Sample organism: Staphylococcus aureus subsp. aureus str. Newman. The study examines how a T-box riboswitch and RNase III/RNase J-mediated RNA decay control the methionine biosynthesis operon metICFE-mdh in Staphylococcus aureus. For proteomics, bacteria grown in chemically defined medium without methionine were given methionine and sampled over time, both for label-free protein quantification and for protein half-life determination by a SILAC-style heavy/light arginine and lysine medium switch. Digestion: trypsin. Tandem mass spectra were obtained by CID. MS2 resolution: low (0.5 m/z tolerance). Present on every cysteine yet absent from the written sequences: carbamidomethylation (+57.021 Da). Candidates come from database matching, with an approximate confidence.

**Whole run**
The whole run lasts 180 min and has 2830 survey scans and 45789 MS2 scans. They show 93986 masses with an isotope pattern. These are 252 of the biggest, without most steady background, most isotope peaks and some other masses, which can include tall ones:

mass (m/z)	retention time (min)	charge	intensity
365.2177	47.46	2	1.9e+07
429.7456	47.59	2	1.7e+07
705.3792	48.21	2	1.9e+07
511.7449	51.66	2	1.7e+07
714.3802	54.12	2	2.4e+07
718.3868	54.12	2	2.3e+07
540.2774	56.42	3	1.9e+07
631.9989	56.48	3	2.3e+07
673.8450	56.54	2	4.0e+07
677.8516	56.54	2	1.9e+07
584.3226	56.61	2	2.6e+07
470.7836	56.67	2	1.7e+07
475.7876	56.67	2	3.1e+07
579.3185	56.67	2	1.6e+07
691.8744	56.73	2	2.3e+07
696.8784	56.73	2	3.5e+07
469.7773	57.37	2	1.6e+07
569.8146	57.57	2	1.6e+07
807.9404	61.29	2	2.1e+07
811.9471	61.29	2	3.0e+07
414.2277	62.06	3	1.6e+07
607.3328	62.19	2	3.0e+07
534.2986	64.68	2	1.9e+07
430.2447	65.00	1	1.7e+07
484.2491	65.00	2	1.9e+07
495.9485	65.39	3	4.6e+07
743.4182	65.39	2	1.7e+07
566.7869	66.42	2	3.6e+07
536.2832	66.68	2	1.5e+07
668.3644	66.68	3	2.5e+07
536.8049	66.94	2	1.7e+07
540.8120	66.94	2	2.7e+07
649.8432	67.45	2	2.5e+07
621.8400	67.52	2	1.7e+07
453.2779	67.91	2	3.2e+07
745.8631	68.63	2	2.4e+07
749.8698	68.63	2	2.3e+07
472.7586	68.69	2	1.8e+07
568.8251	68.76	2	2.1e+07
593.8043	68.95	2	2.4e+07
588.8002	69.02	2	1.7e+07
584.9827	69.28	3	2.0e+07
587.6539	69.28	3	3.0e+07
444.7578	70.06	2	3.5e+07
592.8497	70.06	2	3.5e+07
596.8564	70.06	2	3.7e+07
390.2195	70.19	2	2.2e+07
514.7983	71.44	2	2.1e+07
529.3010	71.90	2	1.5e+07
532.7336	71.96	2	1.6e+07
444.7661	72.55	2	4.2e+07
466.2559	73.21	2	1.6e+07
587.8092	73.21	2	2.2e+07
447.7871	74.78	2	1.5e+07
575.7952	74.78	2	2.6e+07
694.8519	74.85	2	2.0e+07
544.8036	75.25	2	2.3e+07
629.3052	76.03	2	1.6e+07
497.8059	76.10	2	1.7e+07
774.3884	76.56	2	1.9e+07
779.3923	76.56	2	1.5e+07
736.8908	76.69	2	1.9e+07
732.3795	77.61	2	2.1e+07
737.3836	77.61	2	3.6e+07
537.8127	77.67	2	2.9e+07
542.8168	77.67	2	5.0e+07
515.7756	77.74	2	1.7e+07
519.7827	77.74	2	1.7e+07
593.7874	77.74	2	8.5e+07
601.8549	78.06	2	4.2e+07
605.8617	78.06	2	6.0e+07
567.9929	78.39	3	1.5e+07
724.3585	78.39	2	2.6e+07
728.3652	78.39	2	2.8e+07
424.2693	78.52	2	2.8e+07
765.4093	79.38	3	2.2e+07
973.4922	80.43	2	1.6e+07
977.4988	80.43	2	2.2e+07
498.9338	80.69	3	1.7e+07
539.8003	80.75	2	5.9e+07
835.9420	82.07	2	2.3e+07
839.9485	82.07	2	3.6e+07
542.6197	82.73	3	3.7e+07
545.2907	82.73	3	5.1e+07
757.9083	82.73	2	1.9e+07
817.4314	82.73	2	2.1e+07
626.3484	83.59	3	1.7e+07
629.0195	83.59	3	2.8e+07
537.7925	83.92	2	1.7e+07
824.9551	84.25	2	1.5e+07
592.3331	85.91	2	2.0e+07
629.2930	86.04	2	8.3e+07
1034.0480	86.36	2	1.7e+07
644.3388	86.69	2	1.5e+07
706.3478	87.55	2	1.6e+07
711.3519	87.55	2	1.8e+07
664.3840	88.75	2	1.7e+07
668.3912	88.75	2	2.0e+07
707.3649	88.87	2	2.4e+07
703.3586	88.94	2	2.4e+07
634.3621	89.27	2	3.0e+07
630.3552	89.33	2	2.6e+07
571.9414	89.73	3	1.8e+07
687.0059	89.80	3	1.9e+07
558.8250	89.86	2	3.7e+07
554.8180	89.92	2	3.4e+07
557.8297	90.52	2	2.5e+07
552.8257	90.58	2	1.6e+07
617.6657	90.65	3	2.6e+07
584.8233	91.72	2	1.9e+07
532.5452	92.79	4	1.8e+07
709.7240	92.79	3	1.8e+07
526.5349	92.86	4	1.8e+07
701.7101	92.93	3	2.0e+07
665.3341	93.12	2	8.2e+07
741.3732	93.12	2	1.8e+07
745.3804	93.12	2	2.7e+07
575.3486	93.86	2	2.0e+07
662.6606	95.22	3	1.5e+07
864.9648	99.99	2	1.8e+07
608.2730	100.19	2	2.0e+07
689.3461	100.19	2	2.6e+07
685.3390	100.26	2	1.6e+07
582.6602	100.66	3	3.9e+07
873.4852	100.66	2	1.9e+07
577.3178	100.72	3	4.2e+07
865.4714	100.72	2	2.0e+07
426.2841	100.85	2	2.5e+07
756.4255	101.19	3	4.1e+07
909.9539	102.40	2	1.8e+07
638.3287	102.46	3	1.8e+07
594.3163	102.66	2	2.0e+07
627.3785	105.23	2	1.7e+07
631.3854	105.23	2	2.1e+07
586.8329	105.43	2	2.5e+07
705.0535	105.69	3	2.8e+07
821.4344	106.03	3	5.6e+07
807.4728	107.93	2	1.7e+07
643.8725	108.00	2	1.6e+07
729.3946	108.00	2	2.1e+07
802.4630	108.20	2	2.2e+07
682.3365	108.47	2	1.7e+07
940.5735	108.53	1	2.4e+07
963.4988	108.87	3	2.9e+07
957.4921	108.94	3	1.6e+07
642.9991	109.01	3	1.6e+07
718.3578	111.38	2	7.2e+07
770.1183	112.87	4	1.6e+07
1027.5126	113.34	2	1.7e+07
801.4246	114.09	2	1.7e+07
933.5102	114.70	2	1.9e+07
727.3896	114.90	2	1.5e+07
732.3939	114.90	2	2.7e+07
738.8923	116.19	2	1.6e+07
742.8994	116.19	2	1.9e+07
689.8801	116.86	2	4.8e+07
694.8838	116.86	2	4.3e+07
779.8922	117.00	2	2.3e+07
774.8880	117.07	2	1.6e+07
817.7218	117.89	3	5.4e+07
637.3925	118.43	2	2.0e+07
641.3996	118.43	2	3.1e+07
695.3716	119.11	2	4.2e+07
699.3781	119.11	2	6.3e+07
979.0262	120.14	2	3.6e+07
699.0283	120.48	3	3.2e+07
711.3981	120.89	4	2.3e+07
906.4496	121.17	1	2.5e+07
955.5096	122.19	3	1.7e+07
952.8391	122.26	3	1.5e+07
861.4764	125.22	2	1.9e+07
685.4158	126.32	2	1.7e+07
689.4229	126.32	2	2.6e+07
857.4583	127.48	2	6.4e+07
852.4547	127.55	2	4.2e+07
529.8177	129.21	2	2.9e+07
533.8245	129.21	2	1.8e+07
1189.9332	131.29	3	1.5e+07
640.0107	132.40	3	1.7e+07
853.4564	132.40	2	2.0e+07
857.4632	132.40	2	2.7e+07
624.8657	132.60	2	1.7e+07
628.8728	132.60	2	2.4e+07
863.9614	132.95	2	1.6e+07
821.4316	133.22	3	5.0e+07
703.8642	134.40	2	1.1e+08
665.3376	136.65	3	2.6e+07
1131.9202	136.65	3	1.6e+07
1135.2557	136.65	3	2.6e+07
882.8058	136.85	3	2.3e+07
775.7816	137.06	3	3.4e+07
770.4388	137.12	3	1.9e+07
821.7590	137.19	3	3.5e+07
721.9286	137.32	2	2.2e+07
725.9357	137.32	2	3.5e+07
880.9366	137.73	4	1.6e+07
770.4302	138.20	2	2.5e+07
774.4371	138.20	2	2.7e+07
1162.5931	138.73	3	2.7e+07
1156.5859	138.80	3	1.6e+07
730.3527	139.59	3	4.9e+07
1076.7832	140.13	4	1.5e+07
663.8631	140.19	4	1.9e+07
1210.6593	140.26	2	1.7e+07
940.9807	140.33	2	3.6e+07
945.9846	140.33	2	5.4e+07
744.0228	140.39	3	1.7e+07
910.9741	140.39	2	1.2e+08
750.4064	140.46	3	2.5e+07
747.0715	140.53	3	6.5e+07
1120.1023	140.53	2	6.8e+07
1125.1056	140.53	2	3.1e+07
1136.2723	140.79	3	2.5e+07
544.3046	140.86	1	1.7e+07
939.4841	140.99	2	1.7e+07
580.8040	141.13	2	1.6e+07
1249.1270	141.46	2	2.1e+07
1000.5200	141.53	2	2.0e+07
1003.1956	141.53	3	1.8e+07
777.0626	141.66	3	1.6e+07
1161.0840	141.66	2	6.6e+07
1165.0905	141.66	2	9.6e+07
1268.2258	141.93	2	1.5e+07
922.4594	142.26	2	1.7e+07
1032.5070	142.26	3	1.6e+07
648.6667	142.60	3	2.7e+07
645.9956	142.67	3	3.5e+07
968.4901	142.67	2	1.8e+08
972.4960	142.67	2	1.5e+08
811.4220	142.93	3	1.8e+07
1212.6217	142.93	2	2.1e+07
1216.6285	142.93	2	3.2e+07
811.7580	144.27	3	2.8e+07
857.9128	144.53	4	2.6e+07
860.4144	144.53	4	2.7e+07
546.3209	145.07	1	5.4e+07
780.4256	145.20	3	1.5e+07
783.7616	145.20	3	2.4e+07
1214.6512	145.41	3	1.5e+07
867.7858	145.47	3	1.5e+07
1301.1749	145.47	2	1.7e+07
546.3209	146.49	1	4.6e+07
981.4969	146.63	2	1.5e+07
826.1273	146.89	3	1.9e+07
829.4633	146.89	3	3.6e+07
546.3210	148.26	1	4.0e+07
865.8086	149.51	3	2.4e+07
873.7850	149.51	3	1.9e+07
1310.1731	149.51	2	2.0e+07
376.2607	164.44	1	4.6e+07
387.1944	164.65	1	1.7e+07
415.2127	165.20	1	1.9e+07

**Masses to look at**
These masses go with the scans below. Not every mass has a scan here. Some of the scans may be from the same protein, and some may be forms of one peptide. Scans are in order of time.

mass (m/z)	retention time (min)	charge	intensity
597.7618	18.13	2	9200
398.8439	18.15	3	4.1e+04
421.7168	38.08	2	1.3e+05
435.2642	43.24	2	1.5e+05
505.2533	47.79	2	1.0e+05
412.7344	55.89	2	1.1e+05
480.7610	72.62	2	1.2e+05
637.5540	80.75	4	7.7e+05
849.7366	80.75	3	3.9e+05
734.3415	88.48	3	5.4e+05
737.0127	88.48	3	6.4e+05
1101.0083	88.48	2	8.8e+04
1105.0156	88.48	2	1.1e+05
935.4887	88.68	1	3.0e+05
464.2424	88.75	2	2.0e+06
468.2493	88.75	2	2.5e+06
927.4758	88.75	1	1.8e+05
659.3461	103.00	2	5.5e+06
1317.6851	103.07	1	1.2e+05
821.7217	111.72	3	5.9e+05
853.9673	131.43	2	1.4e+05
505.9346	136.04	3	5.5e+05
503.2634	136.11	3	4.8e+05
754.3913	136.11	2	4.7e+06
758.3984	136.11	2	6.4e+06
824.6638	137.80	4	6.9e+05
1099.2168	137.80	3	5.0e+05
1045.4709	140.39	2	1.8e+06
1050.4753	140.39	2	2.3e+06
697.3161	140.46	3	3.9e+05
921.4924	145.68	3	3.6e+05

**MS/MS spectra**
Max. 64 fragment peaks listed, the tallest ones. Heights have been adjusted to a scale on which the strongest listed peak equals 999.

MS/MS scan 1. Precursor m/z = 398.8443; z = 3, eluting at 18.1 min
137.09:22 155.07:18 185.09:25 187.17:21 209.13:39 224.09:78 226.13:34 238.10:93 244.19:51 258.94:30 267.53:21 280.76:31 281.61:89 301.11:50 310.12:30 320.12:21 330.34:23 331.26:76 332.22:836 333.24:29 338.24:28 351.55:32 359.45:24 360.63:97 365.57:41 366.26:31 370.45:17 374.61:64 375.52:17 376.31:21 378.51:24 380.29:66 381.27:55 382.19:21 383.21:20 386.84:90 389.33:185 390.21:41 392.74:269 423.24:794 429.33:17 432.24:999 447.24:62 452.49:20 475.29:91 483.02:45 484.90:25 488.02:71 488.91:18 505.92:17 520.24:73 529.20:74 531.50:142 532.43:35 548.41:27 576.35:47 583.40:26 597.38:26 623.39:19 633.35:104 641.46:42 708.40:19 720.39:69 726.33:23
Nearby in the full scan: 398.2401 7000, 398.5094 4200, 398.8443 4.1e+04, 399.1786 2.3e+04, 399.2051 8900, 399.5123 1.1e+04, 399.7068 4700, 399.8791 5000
Peak annotations:
- 185.09: y1
- 209.13: b2
- 238.10: b4^2
- 281.61: b5^2
- 332.22: y2
- 338.24: b3
- 360.63: y6^2
- 423.24: b8-H2O^2
- 432.24: b8^2
- 447.24: y3
- 475.29: b4
- 576.35: y4
- 633.35: y5
- 720.39: y6
Shortlist:
* HAEHSGEDFR(+10) - 99%

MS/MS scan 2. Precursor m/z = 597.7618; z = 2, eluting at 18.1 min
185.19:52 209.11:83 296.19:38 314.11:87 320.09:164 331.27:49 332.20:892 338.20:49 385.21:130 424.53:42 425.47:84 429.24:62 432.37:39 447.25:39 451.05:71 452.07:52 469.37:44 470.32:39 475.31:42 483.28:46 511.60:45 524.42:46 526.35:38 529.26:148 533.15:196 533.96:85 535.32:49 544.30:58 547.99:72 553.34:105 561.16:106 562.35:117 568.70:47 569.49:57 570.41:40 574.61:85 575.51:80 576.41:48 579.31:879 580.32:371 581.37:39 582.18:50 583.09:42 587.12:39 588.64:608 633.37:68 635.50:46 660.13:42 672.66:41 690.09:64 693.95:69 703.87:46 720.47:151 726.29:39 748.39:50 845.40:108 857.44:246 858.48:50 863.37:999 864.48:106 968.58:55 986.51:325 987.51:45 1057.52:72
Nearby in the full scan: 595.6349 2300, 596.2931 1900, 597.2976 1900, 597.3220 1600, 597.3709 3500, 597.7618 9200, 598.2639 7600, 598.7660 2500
Same neutral mass as scan 1, in a different charge state and at about the same time. Recurring here: that scan's b2, b3, b4, y1, y2, y5 and y6.
Peak annotations:
- 185.19: y1
- 209.11: b2
- 320.09: b3-H2O
- 332.20: y2
- 338.20: b3
- 475.31: b4
- 529.26: y9^2
- 544.30: b5-H2O
- 562.35: b5
- 588.64: precursor-H2O^2
- 633.37: y5
- 720.47: y6
- 748.39: b7
- 845.40: b8-H2O
- 857.44: y7
- 858.48: y7 iso1
- 863.37: b8
- 864.48: b8 iso1
- 986.51: y8
- 987.51: y8 iso1
- 1057.52: y9
Shortlist:
* HAEHSGEDFR(+10) - 99%

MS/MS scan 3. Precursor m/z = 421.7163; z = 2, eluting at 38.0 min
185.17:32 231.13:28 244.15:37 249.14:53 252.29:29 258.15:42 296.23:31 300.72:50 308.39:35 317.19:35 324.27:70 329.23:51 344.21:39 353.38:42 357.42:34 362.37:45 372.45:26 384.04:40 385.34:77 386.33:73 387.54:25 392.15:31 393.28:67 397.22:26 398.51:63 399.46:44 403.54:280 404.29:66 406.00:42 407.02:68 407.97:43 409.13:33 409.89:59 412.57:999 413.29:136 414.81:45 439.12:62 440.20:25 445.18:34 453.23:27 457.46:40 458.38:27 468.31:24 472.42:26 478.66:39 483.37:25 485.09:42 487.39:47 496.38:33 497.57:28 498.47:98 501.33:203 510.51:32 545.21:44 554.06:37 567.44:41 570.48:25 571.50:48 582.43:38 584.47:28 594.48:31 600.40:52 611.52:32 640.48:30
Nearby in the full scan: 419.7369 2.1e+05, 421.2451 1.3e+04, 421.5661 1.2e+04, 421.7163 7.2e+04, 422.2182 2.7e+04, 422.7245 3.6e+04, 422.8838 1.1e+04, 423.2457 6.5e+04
Peak annotations:
- 185.17: y1
- 324.27: b3-H2O
- 412.57: precursor-H2O^2
- 501.33: y4
- 600.40: y5
Shortlist:
* EIVNDSR(+10) - 98%

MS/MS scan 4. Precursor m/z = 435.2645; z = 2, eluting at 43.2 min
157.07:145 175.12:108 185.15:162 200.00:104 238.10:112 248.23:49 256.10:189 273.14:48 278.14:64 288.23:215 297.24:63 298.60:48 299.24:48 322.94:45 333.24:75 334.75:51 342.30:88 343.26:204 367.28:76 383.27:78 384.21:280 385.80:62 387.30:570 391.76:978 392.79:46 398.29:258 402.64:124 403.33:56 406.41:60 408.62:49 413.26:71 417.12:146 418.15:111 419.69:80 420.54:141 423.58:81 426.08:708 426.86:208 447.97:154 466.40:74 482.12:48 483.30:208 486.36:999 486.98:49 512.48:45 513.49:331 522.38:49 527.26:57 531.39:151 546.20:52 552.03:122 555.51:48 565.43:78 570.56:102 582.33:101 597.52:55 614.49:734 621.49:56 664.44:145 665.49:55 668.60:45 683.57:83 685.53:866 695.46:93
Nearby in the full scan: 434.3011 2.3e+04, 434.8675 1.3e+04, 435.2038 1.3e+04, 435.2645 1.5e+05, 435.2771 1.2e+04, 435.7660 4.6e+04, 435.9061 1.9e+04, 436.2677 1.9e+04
Peak annotations:
- 157.07: a2 or y1-H2O
- 175.12: y1
- 185.15: b2
- 238.10: b3-H2O
- 256.10: b3
- 288.23: y2
- 343.26: y6^2
- 367.28: b4-NH3
- 384.21: b4
- 387.30: y3
- 391.76: y7^2
- 426.08: precursor-H2O^2
- 483.30: b5
- 486.36: y4
- 582.33: b6
- 614.49: y5
- 685.53: y6
- 695.46: b7
Shortlist:
* SPAQVVLR - 99%

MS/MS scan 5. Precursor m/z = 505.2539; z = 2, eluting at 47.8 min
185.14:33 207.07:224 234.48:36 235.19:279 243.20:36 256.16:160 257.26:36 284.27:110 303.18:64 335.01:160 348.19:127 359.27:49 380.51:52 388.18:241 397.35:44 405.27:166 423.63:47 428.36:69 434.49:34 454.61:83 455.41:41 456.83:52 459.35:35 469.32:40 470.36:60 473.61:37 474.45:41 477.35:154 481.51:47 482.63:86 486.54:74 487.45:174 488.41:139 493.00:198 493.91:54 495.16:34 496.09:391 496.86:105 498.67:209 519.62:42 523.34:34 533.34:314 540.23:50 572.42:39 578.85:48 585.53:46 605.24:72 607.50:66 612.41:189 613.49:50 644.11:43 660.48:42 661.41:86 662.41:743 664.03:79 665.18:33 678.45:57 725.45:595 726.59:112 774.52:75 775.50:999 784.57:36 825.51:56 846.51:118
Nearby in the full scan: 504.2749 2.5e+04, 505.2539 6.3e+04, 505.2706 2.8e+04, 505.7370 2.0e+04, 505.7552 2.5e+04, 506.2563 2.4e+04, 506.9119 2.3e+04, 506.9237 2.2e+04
Peak annotations:
- 185.14: y1
- 207.07: a2
- 235.19: b2
- 348.19: y2 or b3
- 388.18: y6^2 or y3-NH3
- 405.27: y3
- 459.35: b4-H2O
- 477.35: b4
- 496.09: precursor-H2O^2
- 533.34: y4
- 662.41: y5
- 775.50: y6
- 825.51: b7
- 846.51: y7
Shortlist:
* YAIEQGYR(+10) - 99%

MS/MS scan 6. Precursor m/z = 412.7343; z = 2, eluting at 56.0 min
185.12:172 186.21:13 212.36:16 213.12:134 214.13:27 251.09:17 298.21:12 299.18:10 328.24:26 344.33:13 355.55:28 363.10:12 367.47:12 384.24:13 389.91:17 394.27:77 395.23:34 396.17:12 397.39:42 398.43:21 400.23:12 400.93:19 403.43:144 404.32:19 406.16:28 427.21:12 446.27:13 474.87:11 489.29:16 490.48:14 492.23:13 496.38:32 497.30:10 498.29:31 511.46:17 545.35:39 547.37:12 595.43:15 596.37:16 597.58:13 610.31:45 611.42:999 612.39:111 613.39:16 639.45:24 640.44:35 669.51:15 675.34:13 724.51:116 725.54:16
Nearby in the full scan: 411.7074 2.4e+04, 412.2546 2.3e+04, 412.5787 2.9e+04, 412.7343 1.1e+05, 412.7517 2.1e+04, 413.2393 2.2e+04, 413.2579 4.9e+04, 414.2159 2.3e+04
Peak annotations:
- 403.43: precursor-H2O^2
- 498.29: y4
- 611.42: y5
- 612.39: y5 iso1
Shortlist:
* GGVIDDIK(+8) - 90%

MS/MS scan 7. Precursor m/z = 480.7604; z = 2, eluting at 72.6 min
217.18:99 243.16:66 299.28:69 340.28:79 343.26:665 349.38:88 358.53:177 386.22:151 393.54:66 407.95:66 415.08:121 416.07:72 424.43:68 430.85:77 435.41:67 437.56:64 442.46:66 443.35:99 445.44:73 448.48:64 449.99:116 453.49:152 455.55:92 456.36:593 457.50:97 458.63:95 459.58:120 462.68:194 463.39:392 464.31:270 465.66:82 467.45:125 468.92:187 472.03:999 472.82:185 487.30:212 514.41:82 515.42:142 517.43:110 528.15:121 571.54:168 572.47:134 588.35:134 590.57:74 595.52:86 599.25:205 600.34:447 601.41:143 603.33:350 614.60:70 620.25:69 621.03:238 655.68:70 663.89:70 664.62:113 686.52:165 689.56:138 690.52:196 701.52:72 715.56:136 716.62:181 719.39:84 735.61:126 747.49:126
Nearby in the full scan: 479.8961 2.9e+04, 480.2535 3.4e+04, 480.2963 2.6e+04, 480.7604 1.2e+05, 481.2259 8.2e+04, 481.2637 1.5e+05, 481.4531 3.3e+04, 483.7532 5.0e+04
Peak annotations:
- 217.18: a2
- 340.28: b3-H2O
- 343.26: y3
- 456.36: y4
- 457.50: y4 iso1
- 472.03: precursor-H2O^2
- 487.30: b4-H2O
- 600.34: b5-H2O
- 601.41: b5-H2O iso1
- 603.33: y5
- 701.52: b6-H2O
- 716.62: y6
- 719.39: b6
Shortlist:
* EDLFITSK(+8) - 99%

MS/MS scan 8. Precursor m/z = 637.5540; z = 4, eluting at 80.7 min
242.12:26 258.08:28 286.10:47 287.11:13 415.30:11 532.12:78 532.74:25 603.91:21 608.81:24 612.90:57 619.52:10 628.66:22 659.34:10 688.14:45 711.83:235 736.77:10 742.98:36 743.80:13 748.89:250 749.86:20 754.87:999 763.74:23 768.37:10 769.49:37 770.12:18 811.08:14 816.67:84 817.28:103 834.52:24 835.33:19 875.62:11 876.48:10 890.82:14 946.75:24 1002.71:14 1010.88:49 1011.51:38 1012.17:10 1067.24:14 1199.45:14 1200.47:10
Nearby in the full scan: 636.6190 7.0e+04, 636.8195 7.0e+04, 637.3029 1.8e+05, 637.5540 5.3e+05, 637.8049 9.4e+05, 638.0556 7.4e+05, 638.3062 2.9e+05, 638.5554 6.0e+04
Peak annotations:
- 242.12: y2
- 258.08: a2
- 286.10: b2
- 532.12: y9^2
- 628.66: b11^2
- 688.14: y18^3
- 742.98: b13^2
- 748.89: y20-H2O^3
- 754.87: y20^3
- 816.67: y21^3
- 834.52: y14^2
Shortlist:
* VWEASGHLNNFNDPMIDNK(+8)DSK(+8) - 99%

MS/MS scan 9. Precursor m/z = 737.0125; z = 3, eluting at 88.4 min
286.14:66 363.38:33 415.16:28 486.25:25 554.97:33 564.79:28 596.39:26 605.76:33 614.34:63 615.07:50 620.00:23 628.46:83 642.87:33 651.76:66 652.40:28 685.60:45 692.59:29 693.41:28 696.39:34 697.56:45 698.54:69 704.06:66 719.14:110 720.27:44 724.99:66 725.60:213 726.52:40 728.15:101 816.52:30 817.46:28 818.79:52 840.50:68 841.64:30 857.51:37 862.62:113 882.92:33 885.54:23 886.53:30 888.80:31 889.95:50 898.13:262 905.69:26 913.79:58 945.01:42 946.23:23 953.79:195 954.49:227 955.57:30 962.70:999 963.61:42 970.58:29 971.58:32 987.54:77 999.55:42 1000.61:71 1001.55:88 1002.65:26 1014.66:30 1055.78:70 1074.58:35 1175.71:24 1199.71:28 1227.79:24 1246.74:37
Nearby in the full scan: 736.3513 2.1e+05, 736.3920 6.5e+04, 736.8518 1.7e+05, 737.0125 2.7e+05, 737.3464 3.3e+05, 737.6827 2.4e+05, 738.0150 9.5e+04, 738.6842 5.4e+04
Peak annotations:
- 286.14: b2
- 415.16: b3
- 486.25: b4
- 554.97: b10^2
- 628.46: y5 or b11^2
- 685.60: b12^2
- 725.60: y6
- 726.52: y6 iso1
- 840.50: y7
- 841.64: y7 iso1
- 862.62: y15^2
- 898.13: y16^2
- 953.79: y17-H2O^2
- 954.49: y8
- 955.57: y8 iso1
- 962.70: y17^2
- 1055.78: y18^2
Shortlist:
* VWEASGHLNNFNDPMIDNK(+8) - 99%

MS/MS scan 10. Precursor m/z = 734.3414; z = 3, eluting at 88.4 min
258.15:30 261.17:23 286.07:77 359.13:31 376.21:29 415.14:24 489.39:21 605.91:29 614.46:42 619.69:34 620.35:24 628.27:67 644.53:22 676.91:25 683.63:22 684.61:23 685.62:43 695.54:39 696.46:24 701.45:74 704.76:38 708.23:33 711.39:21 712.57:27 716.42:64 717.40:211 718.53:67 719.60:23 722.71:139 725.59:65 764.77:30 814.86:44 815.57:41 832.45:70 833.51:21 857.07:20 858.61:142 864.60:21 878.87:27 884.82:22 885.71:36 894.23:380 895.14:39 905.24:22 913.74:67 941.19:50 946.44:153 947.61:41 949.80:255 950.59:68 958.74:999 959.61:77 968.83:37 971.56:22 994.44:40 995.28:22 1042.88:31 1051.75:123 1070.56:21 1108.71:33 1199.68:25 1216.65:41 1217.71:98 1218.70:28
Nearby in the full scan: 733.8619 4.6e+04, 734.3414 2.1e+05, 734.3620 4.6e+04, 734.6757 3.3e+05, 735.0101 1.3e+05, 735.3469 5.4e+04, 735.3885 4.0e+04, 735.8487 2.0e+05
Relative to scan 9, this peptide measures about 8.01 Da lighter. The peaks in common include scan 9's b2 and b3. Shifted by that mass, divided by the ion's charge: that scan's y6 to 717.40, y7 to 832.45, y8 to 946.44, y15^2 to 858.61, y16^2 to 894.23.
Peak annotations:
- 258.15: a2
- 261.17: y2
- 286.07: b2
- 376.21: y3
- 415.14: b3
- 620.35: y5
- 717.40: y6
- 718.53: y6 iso1
- 814.86: y14^2
- 832.45: y7
- 833.51: y7 iso1
- 857.07: b15^2
- 858.61: y15^2
- 894.23: y16^2
- 946.44: y8
- 947.61: y8 iso1
- 949.80: y17-H2O^2 or y17-NH3^2
- 958.74: y17^2
- 994.44: b9
- 995.28: b9 iso1
- 1051.75: y18^2
Shortlist:
* VWEASGHLNNFNDPMIDNK - 99%

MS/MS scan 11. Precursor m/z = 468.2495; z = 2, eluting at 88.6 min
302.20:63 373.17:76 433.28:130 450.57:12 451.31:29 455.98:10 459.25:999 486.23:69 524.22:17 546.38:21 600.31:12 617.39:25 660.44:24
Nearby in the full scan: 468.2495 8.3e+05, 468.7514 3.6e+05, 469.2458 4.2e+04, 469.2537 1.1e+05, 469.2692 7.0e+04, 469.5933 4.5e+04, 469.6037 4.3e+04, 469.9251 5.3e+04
Peak annotations:
- 302.20: y2
- 373.17: b3-NH3
- 433.28: y3
- 459.25: precursor-H2O^2
- 486.23: b4-NH3
- 546.38: y4
- 617.39: b5-NH3
- 660.44: y5
Shortlist:
* QFNLMFK(+8) - 99%

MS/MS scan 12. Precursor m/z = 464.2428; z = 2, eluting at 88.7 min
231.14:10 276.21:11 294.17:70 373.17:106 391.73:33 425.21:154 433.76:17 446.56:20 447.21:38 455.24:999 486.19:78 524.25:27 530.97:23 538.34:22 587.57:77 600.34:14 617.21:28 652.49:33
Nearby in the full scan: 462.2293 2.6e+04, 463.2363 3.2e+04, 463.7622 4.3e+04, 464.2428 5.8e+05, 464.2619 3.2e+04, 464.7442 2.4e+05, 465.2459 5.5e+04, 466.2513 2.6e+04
Compared with scan 11, the neutral mass is about 8.01 Da lighter. Moved by the same mass: scan 11's y2 to 294.17, y3 to 425.21, y4 to 538.34, y5 to 652.49.
Peak annotations:
- 294.17: y2
- 373.17: b3-NH3
- 425.21: y3
- 455.24: precursor-H2O^2
- 486.19: b4-NH3
- 538.34: y4
- 617.21: b5-NH3
- 652.49: y5
Shortlist:
* QFNLMFK - 99%

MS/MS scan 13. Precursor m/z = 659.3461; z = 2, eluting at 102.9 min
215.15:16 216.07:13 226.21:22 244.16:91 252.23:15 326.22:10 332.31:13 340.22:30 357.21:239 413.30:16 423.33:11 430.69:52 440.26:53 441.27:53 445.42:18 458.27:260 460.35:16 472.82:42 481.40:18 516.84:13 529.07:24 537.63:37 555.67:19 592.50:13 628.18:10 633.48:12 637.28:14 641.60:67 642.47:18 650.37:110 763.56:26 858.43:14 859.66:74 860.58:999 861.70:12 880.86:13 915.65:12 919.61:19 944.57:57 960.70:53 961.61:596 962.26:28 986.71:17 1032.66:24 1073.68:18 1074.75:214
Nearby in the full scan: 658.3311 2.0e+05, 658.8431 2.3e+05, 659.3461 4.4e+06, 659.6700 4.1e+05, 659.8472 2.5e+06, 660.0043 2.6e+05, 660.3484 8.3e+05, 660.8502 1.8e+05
Peak annotations:
- 226.21: b2-H2O
- 244.16: b2
- 340.22: b3-NH3
- 357.21: b3
- 430.69: y7^2
- 440.26: b4-H2O
- 441.27: b4-NH3
- 458.27: b4
- 529.07: y9-H2O^2
- 650.37: precursor-H2O^2
- 763.56: y6
- 860.58: y7
- 861.70: y7 iso1
- 944.57: y8-NH3
- 961.61: y8
- 1074.75: y9
Shortlist:
* NEITPGNFIFR(+10) - 99%

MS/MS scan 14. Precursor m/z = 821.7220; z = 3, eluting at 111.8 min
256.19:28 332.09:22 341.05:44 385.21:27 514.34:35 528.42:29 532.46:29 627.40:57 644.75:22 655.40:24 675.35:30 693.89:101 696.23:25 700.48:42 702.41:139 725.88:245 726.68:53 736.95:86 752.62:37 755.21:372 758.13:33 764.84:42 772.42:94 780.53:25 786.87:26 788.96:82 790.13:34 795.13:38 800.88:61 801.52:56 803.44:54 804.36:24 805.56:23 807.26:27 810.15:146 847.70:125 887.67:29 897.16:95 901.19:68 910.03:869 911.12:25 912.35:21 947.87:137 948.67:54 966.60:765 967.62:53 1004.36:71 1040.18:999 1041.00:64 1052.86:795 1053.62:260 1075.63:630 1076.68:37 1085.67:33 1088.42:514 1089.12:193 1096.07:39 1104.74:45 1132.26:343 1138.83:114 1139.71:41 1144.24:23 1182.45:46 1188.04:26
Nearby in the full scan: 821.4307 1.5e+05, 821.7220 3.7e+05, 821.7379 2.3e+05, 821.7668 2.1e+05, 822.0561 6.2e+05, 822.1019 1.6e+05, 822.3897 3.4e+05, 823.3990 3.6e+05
Peak annotations:
- 256.19: y2
- 385.21: b4
- 514.34: b5-H2O
- 532.46: b5
- 627.40: b6-H2O
- 655.40: y12^2
- 693.89: y18^3
- 736.95: y13^2
- 755.21: y20^3 or b13-H2O^2
- 772.42: y14^2
- 780.53: y7
- 788.96: y21^3
- 910.03: y16^2
- 966.60: y17^2
- 1040.18: y18^2
- 1075.63: y19^2
- 1104.74: b20^2
- 1132.26: y20^2
- 1182.45: y21^2
Shortlist:
* VTLAFLCDAYDEEGVEGSK(+8)DAR(+10) - 99%

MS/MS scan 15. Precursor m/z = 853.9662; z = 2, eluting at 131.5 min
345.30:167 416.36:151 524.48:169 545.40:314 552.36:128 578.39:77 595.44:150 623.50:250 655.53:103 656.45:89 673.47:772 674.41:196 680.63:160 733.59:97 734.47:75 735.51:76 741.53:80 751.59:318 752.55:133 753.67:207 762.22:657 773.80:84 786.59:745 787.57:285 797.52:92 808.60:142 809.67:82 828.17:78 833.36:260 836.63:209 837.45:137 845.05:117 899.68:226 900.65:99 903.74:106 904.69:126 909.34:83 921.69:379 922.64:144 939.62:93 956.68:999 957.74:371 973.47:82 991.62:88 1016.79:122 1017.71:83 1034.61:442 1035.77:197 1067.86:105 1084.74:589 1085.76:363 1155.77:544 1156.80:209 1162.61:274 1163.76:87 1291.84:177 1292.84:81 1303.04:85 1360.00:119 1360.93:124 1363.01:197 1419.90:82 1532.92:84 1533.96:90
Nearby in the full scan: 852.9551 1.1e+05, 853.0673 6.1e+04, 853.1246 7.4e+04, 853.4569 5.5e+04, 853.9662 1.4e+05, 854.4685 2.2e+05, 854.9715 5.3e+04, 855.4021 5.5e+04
Peak annotations:
- 345.30: y3
- 416.36: y4
- 524.48: a5
- 545.40: y5
- 552.36: b5
- 578.39: y11^2
- 595.44: a6
- 623.50: b6
- 655.53: y6-H2O
- 673.47: y6
- 674.41: y6 iso1
- 680.63: y13^2
- 751.59: b7
- 752.55: b7 iso1
- 762.22: y14^2
- 786.59: y7
- 787.57: y7 iso1
- 808.60: b8
- 809.67: b8 iso1
- 845.05: precursor-H2O^2
- 899.68: y8
- 900.65: y8 iso1
- 921.69: b9
- 922.64: b9 iso1
- 939.62: y9-NH3
- 956.68: y9
- 957.74: y9 iso1
- 1034.61: b10
- 1035.77: b10 iso1
- 1084.74: y10
- 1085.76: y10 iso1
- 1155.77: y11
- 1156.80: y11 iso1
- 1162.61: b11
- 1163.76: b11 iso1
- 1291.84: b12
- 1292.84: b12 iso1
- 1360.00: y13
- 1360.93: y13 iso1
- 1419.90: b14
- 1532.92: b15
- 1533.96: b15 iso1
Shortlist:
* ALYGFAQGLIQEAGIR - 99%

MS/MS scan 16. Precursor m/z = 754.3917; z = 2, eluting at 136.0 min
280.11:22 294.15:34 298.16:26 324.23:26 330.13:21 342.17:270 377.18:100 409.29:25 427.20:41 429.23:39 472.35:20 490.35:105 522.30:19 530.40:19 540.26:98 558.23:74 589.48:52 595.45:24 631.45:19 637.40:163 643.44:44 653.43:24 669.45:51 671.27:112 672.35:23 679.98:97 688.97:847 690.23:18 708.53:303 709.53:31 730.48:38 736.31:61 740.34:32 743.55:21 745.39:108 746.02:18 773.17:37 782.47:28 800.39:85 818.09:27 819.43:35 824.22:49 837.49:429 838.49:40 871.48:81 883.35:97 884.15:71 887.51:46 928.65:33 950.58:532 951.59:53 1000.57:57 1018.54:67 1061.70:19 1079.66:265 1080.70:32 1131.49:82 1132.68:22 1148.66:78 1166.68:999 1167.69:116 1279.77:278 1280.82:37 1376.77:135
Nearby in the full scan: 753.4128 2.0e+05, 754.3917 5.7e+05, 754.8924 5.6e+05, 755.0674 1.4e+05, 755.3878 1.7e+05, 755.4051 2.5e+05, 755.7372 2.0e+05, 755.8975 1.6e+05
Peak annotations:
- 324.23: b3-H2O
- 342.17: b3
- 377.18: y3
- 429.23: b4
- 472.35: y4-H2O
- 490.35: y4
- 530.40: a5
- 540.26: b5-H2O
- 558.23: b5
- 637.40: y5
- 643.44: a6
- 653.43: b6-H2O
- 671.27: b6
- 672.35: b6 iso1
- 679.98: y12-H2O^2
- 688.97: y12^2
- 708.53: y6
- 709.53: y6 iso1
- 745.39: precursor-H2O^2
- 782.47: b7-H2O
- 800.39: b7
- 819.43: y7-H2O
- 837.49: y7
- 838.49: y7 iso1
- 871.48: b8
- 950.58: y8
- 951.59: y8 iso1
- 1000.57: b9-H2O
- 1018.54: b9
- 1061.70: y9-H2O
- 1079.66: y9
- 1080.70: y9 iso1
- 1131.49: b10
- 1132.68: b10 iso1
- 1148.66: y10-H2O
- 1166.68: y10
- 1167.69: y10 iso1
- 1279.77: y11
- 1280.82: y11 iso1
- 1376.77: y12
Shortlist:
* MPISELEAFLTEK - 99%

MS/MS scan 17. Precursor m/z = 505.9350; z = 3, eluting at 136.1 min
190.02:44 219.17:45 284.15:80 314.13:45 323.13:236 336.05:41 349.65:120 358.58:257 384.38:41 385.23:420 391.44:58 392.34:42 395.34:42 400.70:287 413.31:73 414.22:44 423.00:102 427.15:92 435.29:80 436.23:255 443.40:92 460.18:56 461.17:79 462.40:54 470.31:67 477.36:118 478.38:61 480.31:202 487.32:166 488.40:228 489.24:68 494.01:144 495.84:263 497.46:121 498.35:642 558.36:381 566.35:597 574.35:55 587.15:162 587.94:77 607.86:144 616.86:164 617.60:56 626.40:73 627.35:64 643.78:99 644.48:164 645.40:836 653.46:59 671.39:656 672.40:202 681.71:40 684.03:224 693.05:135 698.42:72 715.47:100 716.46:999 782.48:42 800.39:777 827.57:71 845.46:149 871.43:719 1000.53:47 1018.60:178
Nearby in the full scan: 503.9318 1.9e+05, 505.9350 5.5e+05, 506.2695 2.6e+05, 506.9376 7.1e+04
Against scan 16, this peptide measures about 8.01 Da heavier. The peaks in common include that scan's b5, b6, b7, b8 and b9. Shifted by that mass: scan 16's y3 to 385.23, y4 to 498.35, y5 to 645.40, y6 to 716.46, y7 to 845.46.
Peak annotations:
- 284.15: y2
- 323.13: y5^2
- 358.58: y6^2
- 385.23: y3
- 400.70: b7^2
- 436.23: b8^2
- 498.35: y4
- 558.36: b5
- 566.35: b10^2
- 607.86: b11-H2O^2
- 616.86: b11^2
- 644.48: y11^2
- 645.40: y5
- 653.46: b6-H2O
- 671.39: b6
- 672.40: b6 iso1
- 684.03: y12-H2O^2
- 693.05: y12^2
- 698.42: y6-H2O
- 716.46: y6
- 782.48: b7-H2O
- 800.39: b7
- 845.46: y7
- 871.43: b8
- 1000.53: b9-H2O
- 1018.60: b9
Shortlist:
* MPISELEAFLTEK(+8) - 99%

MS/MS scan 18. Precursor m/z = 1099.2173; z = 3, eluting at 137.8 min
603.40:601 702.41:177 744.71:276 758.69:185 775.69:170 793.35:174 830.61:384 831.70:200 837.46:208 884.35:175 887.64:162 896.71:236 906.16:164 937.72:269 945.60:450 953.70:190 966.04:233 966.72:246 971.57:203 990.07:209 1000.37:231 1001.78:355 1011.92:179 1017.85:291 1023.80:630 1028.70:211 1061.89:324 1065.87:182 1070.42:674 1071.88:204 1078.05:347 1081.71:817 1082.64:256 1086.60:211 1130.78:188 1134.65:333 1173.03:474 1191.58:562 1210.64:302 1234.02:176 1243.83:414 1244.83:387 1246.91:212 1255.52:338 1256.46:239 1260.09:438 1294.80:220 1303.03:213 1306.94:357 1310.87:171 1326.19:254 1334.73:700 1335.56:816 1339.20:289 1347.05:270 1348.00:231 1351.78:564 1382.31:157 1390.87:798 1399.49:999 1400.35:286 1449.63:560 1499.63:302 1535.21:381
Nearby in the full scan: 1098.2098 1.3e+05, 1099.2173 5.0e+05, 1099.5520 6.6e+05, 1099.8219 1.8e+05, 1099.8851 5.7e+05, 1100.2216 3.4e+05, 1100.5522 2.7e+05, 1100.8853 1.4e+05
Peak annotations:
- 603.40: y5
- 702.41: y6
- 744.71: y13^2
- 830.61: y7
- 831.70: y7 iso1
- 937.72: y17^2
- 945.60: y8
- 1001.78: y18^2
- 1023.80: y28^3
- 1028.70: b10
- 1070.42: y19^2
- 1134.65: y20^2
- 1191.58: y21^2
- 1234.02: b23^2
- 1243.83: y11
- 1244.83: y11 iso1
- 1246.91: y22-H2O^2
- 1255.52: y22^2
- 1294.80: b12
- 1334.73: y24^2
- 1399.49: y25^2
- 1499.63: y27^2
- 1535.21: y28^2
Shortlist:
* LNATVEGTELEHQSLADMIANLDKVPEAMR - 99%

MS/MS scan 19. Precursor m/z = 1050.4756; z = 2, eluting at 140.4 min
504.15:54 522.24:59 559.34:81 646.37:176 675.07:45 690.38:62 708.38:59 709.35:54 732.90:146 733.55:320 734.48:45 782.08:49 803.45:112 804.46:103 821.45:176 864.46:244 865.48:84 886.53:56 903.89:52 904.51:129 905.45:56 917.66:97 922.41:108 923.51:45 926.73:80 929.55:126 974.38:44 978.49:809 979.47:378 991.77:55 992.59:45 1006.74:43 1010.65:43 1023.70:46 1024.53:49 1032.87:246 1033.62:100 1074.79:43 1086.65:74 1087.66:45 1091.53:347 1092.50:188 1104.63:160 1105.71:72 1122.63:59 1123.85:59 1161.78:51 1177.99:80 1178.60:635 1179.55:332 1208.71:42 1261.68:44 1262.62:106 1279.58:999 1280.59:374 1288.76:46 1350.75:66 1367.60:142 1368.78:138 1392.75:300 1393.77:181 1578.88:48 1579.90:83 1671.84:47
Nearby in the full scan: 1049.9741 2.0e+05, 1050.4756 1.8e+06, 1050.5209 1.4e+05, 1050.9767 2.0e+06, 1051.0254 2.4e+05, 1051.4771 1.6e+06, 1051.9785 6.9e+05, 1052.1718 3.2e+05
Peak annotations:
- 504.15: b5-H2O
- 522.24: b5
- 559.34: y4
- 646.37: y5
- 690.38: b6-H2O
- 708.38: b6
- 733.55: y6
- 734.48: y6 iso1
- 803.45: b7-H2O
- 821.45: b7
- 864.46: y7
- 865.48: y7 iso1
- 904.51: b8-H2O
- 917.66: y16-H2O^2
- 922.41: b8
- 923.51: b8 iso1
- 926.73: y16^2
- 978.49: y8
- 979.47: y8 iso1
- 1091.53: y9
- 1092.50: y9 iso1
- 1104.63: b10-H2O
- 1105.71: b10-H2O iso1
- 1122.63: b10
- 1178.60: y10
- 1179.55: y10 iso1
- 1208.71: a11
- 1261.68: y11-H2O
- 1262.62: y11-NH3
- 1279.58: y11
- 1280.59: y11 iso1
- 1350.75: b12-NH3
- 1367.60: b12
- 1368.78: b12 iso1
- 1392.75: y12
- 1393.77: y12 iso1
- 1578.88: y13
Shortlist:
* TFASDWLTSLNMSSENMR(+10) - 99%

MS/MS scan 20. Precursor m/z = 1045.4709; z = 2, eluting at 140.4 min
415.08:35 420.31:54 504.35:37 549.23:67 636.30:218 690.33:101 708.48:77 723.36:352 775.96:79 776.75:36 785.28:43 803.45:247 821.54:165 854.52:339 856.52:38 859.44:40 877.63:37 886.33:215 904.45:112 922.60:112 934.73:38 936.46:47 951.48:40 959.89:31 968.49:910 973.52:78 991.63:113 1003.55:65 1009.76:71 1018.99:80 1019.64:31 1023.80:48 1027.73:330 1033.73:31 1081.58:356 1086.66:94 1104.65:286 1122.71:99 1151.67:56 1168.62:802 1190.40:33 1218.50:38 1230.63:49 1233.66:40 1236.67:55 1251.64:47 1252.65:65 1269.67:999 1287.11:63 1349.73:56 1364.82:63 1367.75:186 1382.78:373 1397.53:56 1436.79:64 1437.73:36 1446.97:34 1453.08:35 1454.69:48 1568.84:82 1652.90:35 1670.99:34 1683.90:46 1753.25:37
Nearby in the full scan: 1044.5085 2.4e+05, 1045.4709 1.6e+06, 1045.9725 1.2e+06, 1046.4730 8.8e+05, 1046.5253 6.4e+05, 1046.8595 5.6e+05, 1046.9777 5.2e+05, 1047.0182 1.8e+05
Compared with scan 19, this peptide measures about 10.01 Da lighter. Shared peaks include that scan's b6, b7, b8, b10 and b12. Moved by the same mass: scan 19's y4 to 549.23, y5 to 636.30, y6 to 723.36, y7 to 854.52, y8 to 968.49.
Peak annotations:
- 420.31: y3
- 504.35: b5-H2O
- 549.23: y4
- 636.30: y5
- 690.33: b6-H2O
- 708.48: b6
- 723.36: y6
- 803.45: b7-H2O
- 821.54: b7
- 854.52: y7
- 886.33: y15^2
- 904.45: b8-H2O
- 922.60: b8
- 951.48: y8-NH3
- 968.49: y8
- 991.63: b9-H2O
- 1081.58: y9
- 1104.65: b10-H2O
- 1122.71: b10
- 1151.67: y10-NH3
- 1168.62: y10
- 1236.67: b11
- 1251.64: y11-H2O
- 1252.65: y11-NH3
- 1269.67: y11
- 1349.73: b12-H2O
- 1364.82: y12-H2O
- 1367.75: b12
- 1382.78: y12
- 1436.79: b13-H2O
- 1454.69: b13
- 1568.84: y13
- 1652.90: b15-H2O
- 1670.99: b15
- 1683.90: y14
Shortlist:
* TFASDWLTSLNMSSENMR - 99%

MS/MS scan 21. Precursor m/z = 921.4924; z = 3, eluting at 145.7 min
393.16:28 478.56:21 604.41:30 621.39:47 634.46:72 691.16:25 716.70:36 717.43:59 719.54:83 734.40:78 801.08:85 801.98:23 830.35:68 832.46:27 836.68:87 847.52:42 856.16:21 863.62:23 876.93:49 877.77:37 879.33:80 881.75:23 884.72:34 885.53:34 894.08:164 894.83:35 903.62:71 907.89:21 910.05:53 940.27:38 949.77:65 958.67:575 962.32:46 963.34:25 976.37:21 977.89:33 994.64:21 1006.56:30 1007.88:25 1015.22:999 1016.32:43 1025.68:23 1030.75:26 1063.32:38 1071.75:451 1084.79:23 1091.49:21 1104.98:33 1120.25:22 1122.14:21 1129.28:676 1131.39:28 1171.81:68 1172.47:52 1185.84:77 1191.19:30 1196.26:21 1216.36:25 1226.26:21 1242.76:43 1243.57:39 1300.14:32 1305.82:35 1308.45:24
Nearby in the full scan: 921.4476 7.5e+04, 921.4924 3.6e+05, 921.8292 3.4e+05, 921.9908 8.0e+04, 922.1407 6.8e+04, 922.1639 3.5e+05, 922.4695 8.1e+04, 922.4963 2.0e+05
Peak annotations:
- 393.16: b3
- 621.39: b5
- 691.16: y12^2
- 717.43: b6-NH3
- 719.54: y13^2
- 734.40: b6
- 801.08: y14^2
- 836.68: y15^2
- 847.52: b7
- 884.72: y8
- 894.08: y16^2
- 958.67: y17^2
- 1015.22: y18^2
- 1071.75: y19^2
- 1091.49: b9
- 1129.28: y20^2
- 1185.84: y21^2
- 1242.76: y22^2
Shortlist:
* YDNLDIIEDAYGINLRPLLTLAEK - 99%

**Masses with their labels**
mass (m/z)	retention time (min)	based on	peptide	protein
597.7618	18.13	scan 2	HAEHSGEDFR(+10)	glyQS
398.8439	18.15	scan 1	HAEHSGEDFR(+10)	glyQS
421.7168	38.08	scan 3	EIVNDSR(+10)	Inositol-1-monophosphatase family protein (A0A0H3K837)
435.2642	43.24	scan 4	SPAQVVLR	Oxidoreductase (A0A0H3KH77)
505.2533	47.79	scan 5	YAIEQGYR(+10)	Oxidoreductase (A0A0H3KH77)
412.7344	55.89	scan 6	GGVIDDIK(+8)	sodM
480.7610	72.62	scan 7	EDLFITSK(+8)	Oxidoreductase (A0A0H3KH77)
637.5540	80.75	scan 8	VWEASGHLNNFNDPMIDNK(+8)DSK(+8)	glyQS
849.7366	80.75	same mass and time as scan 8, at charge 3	VWEASGHLNNFNDPMIDNK(+8)DSK(+8)	glyQS
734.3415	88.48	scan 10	VWEASGHLNNFNDPMIDNK	glyQS
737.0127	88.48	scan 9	VWEASGHLNNFNDPMIDNK(+8)	glyQS
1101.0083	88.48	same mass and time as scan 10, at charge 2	VWEASGHLNNFNDPMIDNK	glyQS
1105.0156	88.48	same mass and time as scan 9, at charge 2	VWEASGHLNNFNDPMIDNK(+8)	glyQS
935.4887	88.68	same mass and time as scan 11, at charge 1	QFNLMFK(+8)	glyQS
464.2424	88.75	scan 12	QFNLMFK	glyQS
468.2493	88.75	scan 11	QFNLMFK(+8)	glyQS
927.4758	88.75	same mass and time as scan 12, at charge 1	QFNLMFK	glyQS
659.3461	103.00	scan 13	NEITPGNFIFR(+10)	glyQS
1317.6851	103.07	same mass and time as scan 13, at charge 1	NEITPGNFIFR(+10)	glyQS
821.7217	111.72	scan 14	VTLAFLCDAYDEEGVEGSK(+8)DAR(+10)	glyQS
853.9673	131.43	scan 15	ALYGFAQGLIQEAGIR	Inositol-1-monophosphatase family protein (A0A0H3K837)
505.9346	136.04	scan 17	MPISELEAFLTEK(+8)	glyQS
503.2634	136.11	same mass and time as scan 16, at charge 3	MPISELEAFLTEK	glyQS
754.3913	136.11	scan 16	MPISELEAFLTEK	glyQS
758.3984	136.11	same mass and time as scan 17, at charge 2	MPISELEAFLTEK(+8)	glyQS
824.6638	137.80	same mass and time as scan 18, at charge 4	LNATVEGTELEHQSLADMIANLDKVPEAMR	sodM
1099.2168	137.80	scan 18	LNATVEGTELEHQSLADMIANLDKVPEAMR	sodM
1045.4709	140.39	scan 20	TFASDWLTSLNMSSENMR	glyQS
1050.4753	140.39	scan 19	TFASDWLTSLNMSSENMR(+10)	glyQS
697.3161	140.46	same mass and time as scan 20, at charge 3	TFASDWLTSLNMSSENMR	glyQS
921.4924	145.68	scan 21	YDNLDIIEDAYGINLRPLLTLAEK	fbp

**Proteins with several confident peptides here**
- Scans 1, 2, 8, 9, 10, 11, 12, 13, 14, 16, 17, 19 and 20: 8 peptides of Glycine--tRNA ligase (glyQS, A6QHA8). These scans cover residues 73-94, 150-156, 207-217, 244-261, 305-314, 338-359 and 448-460 of its 463 residues.
- Scans 3 and 15: 2 peptides of Inositol-1-monophosphatase family protein (NWMN_0973, A0A0H3K837). These scans cover residues 2-17 and 170-176 of its 275 residues.
- Scans 4, 5 and 7: 3 peptides of Oxidoreductase (NWMN_1678, A0A0H3KH77). These scans cover residues 34-41, 71-78 and 214-221 of its 277 residues.
- Scans 6 and 18: 2 peptides of Superoxide dismutase [Mn/Fe] 2 (sodM, P66830). These scans cover residues 39-68 and 96-103 of its 199 residues.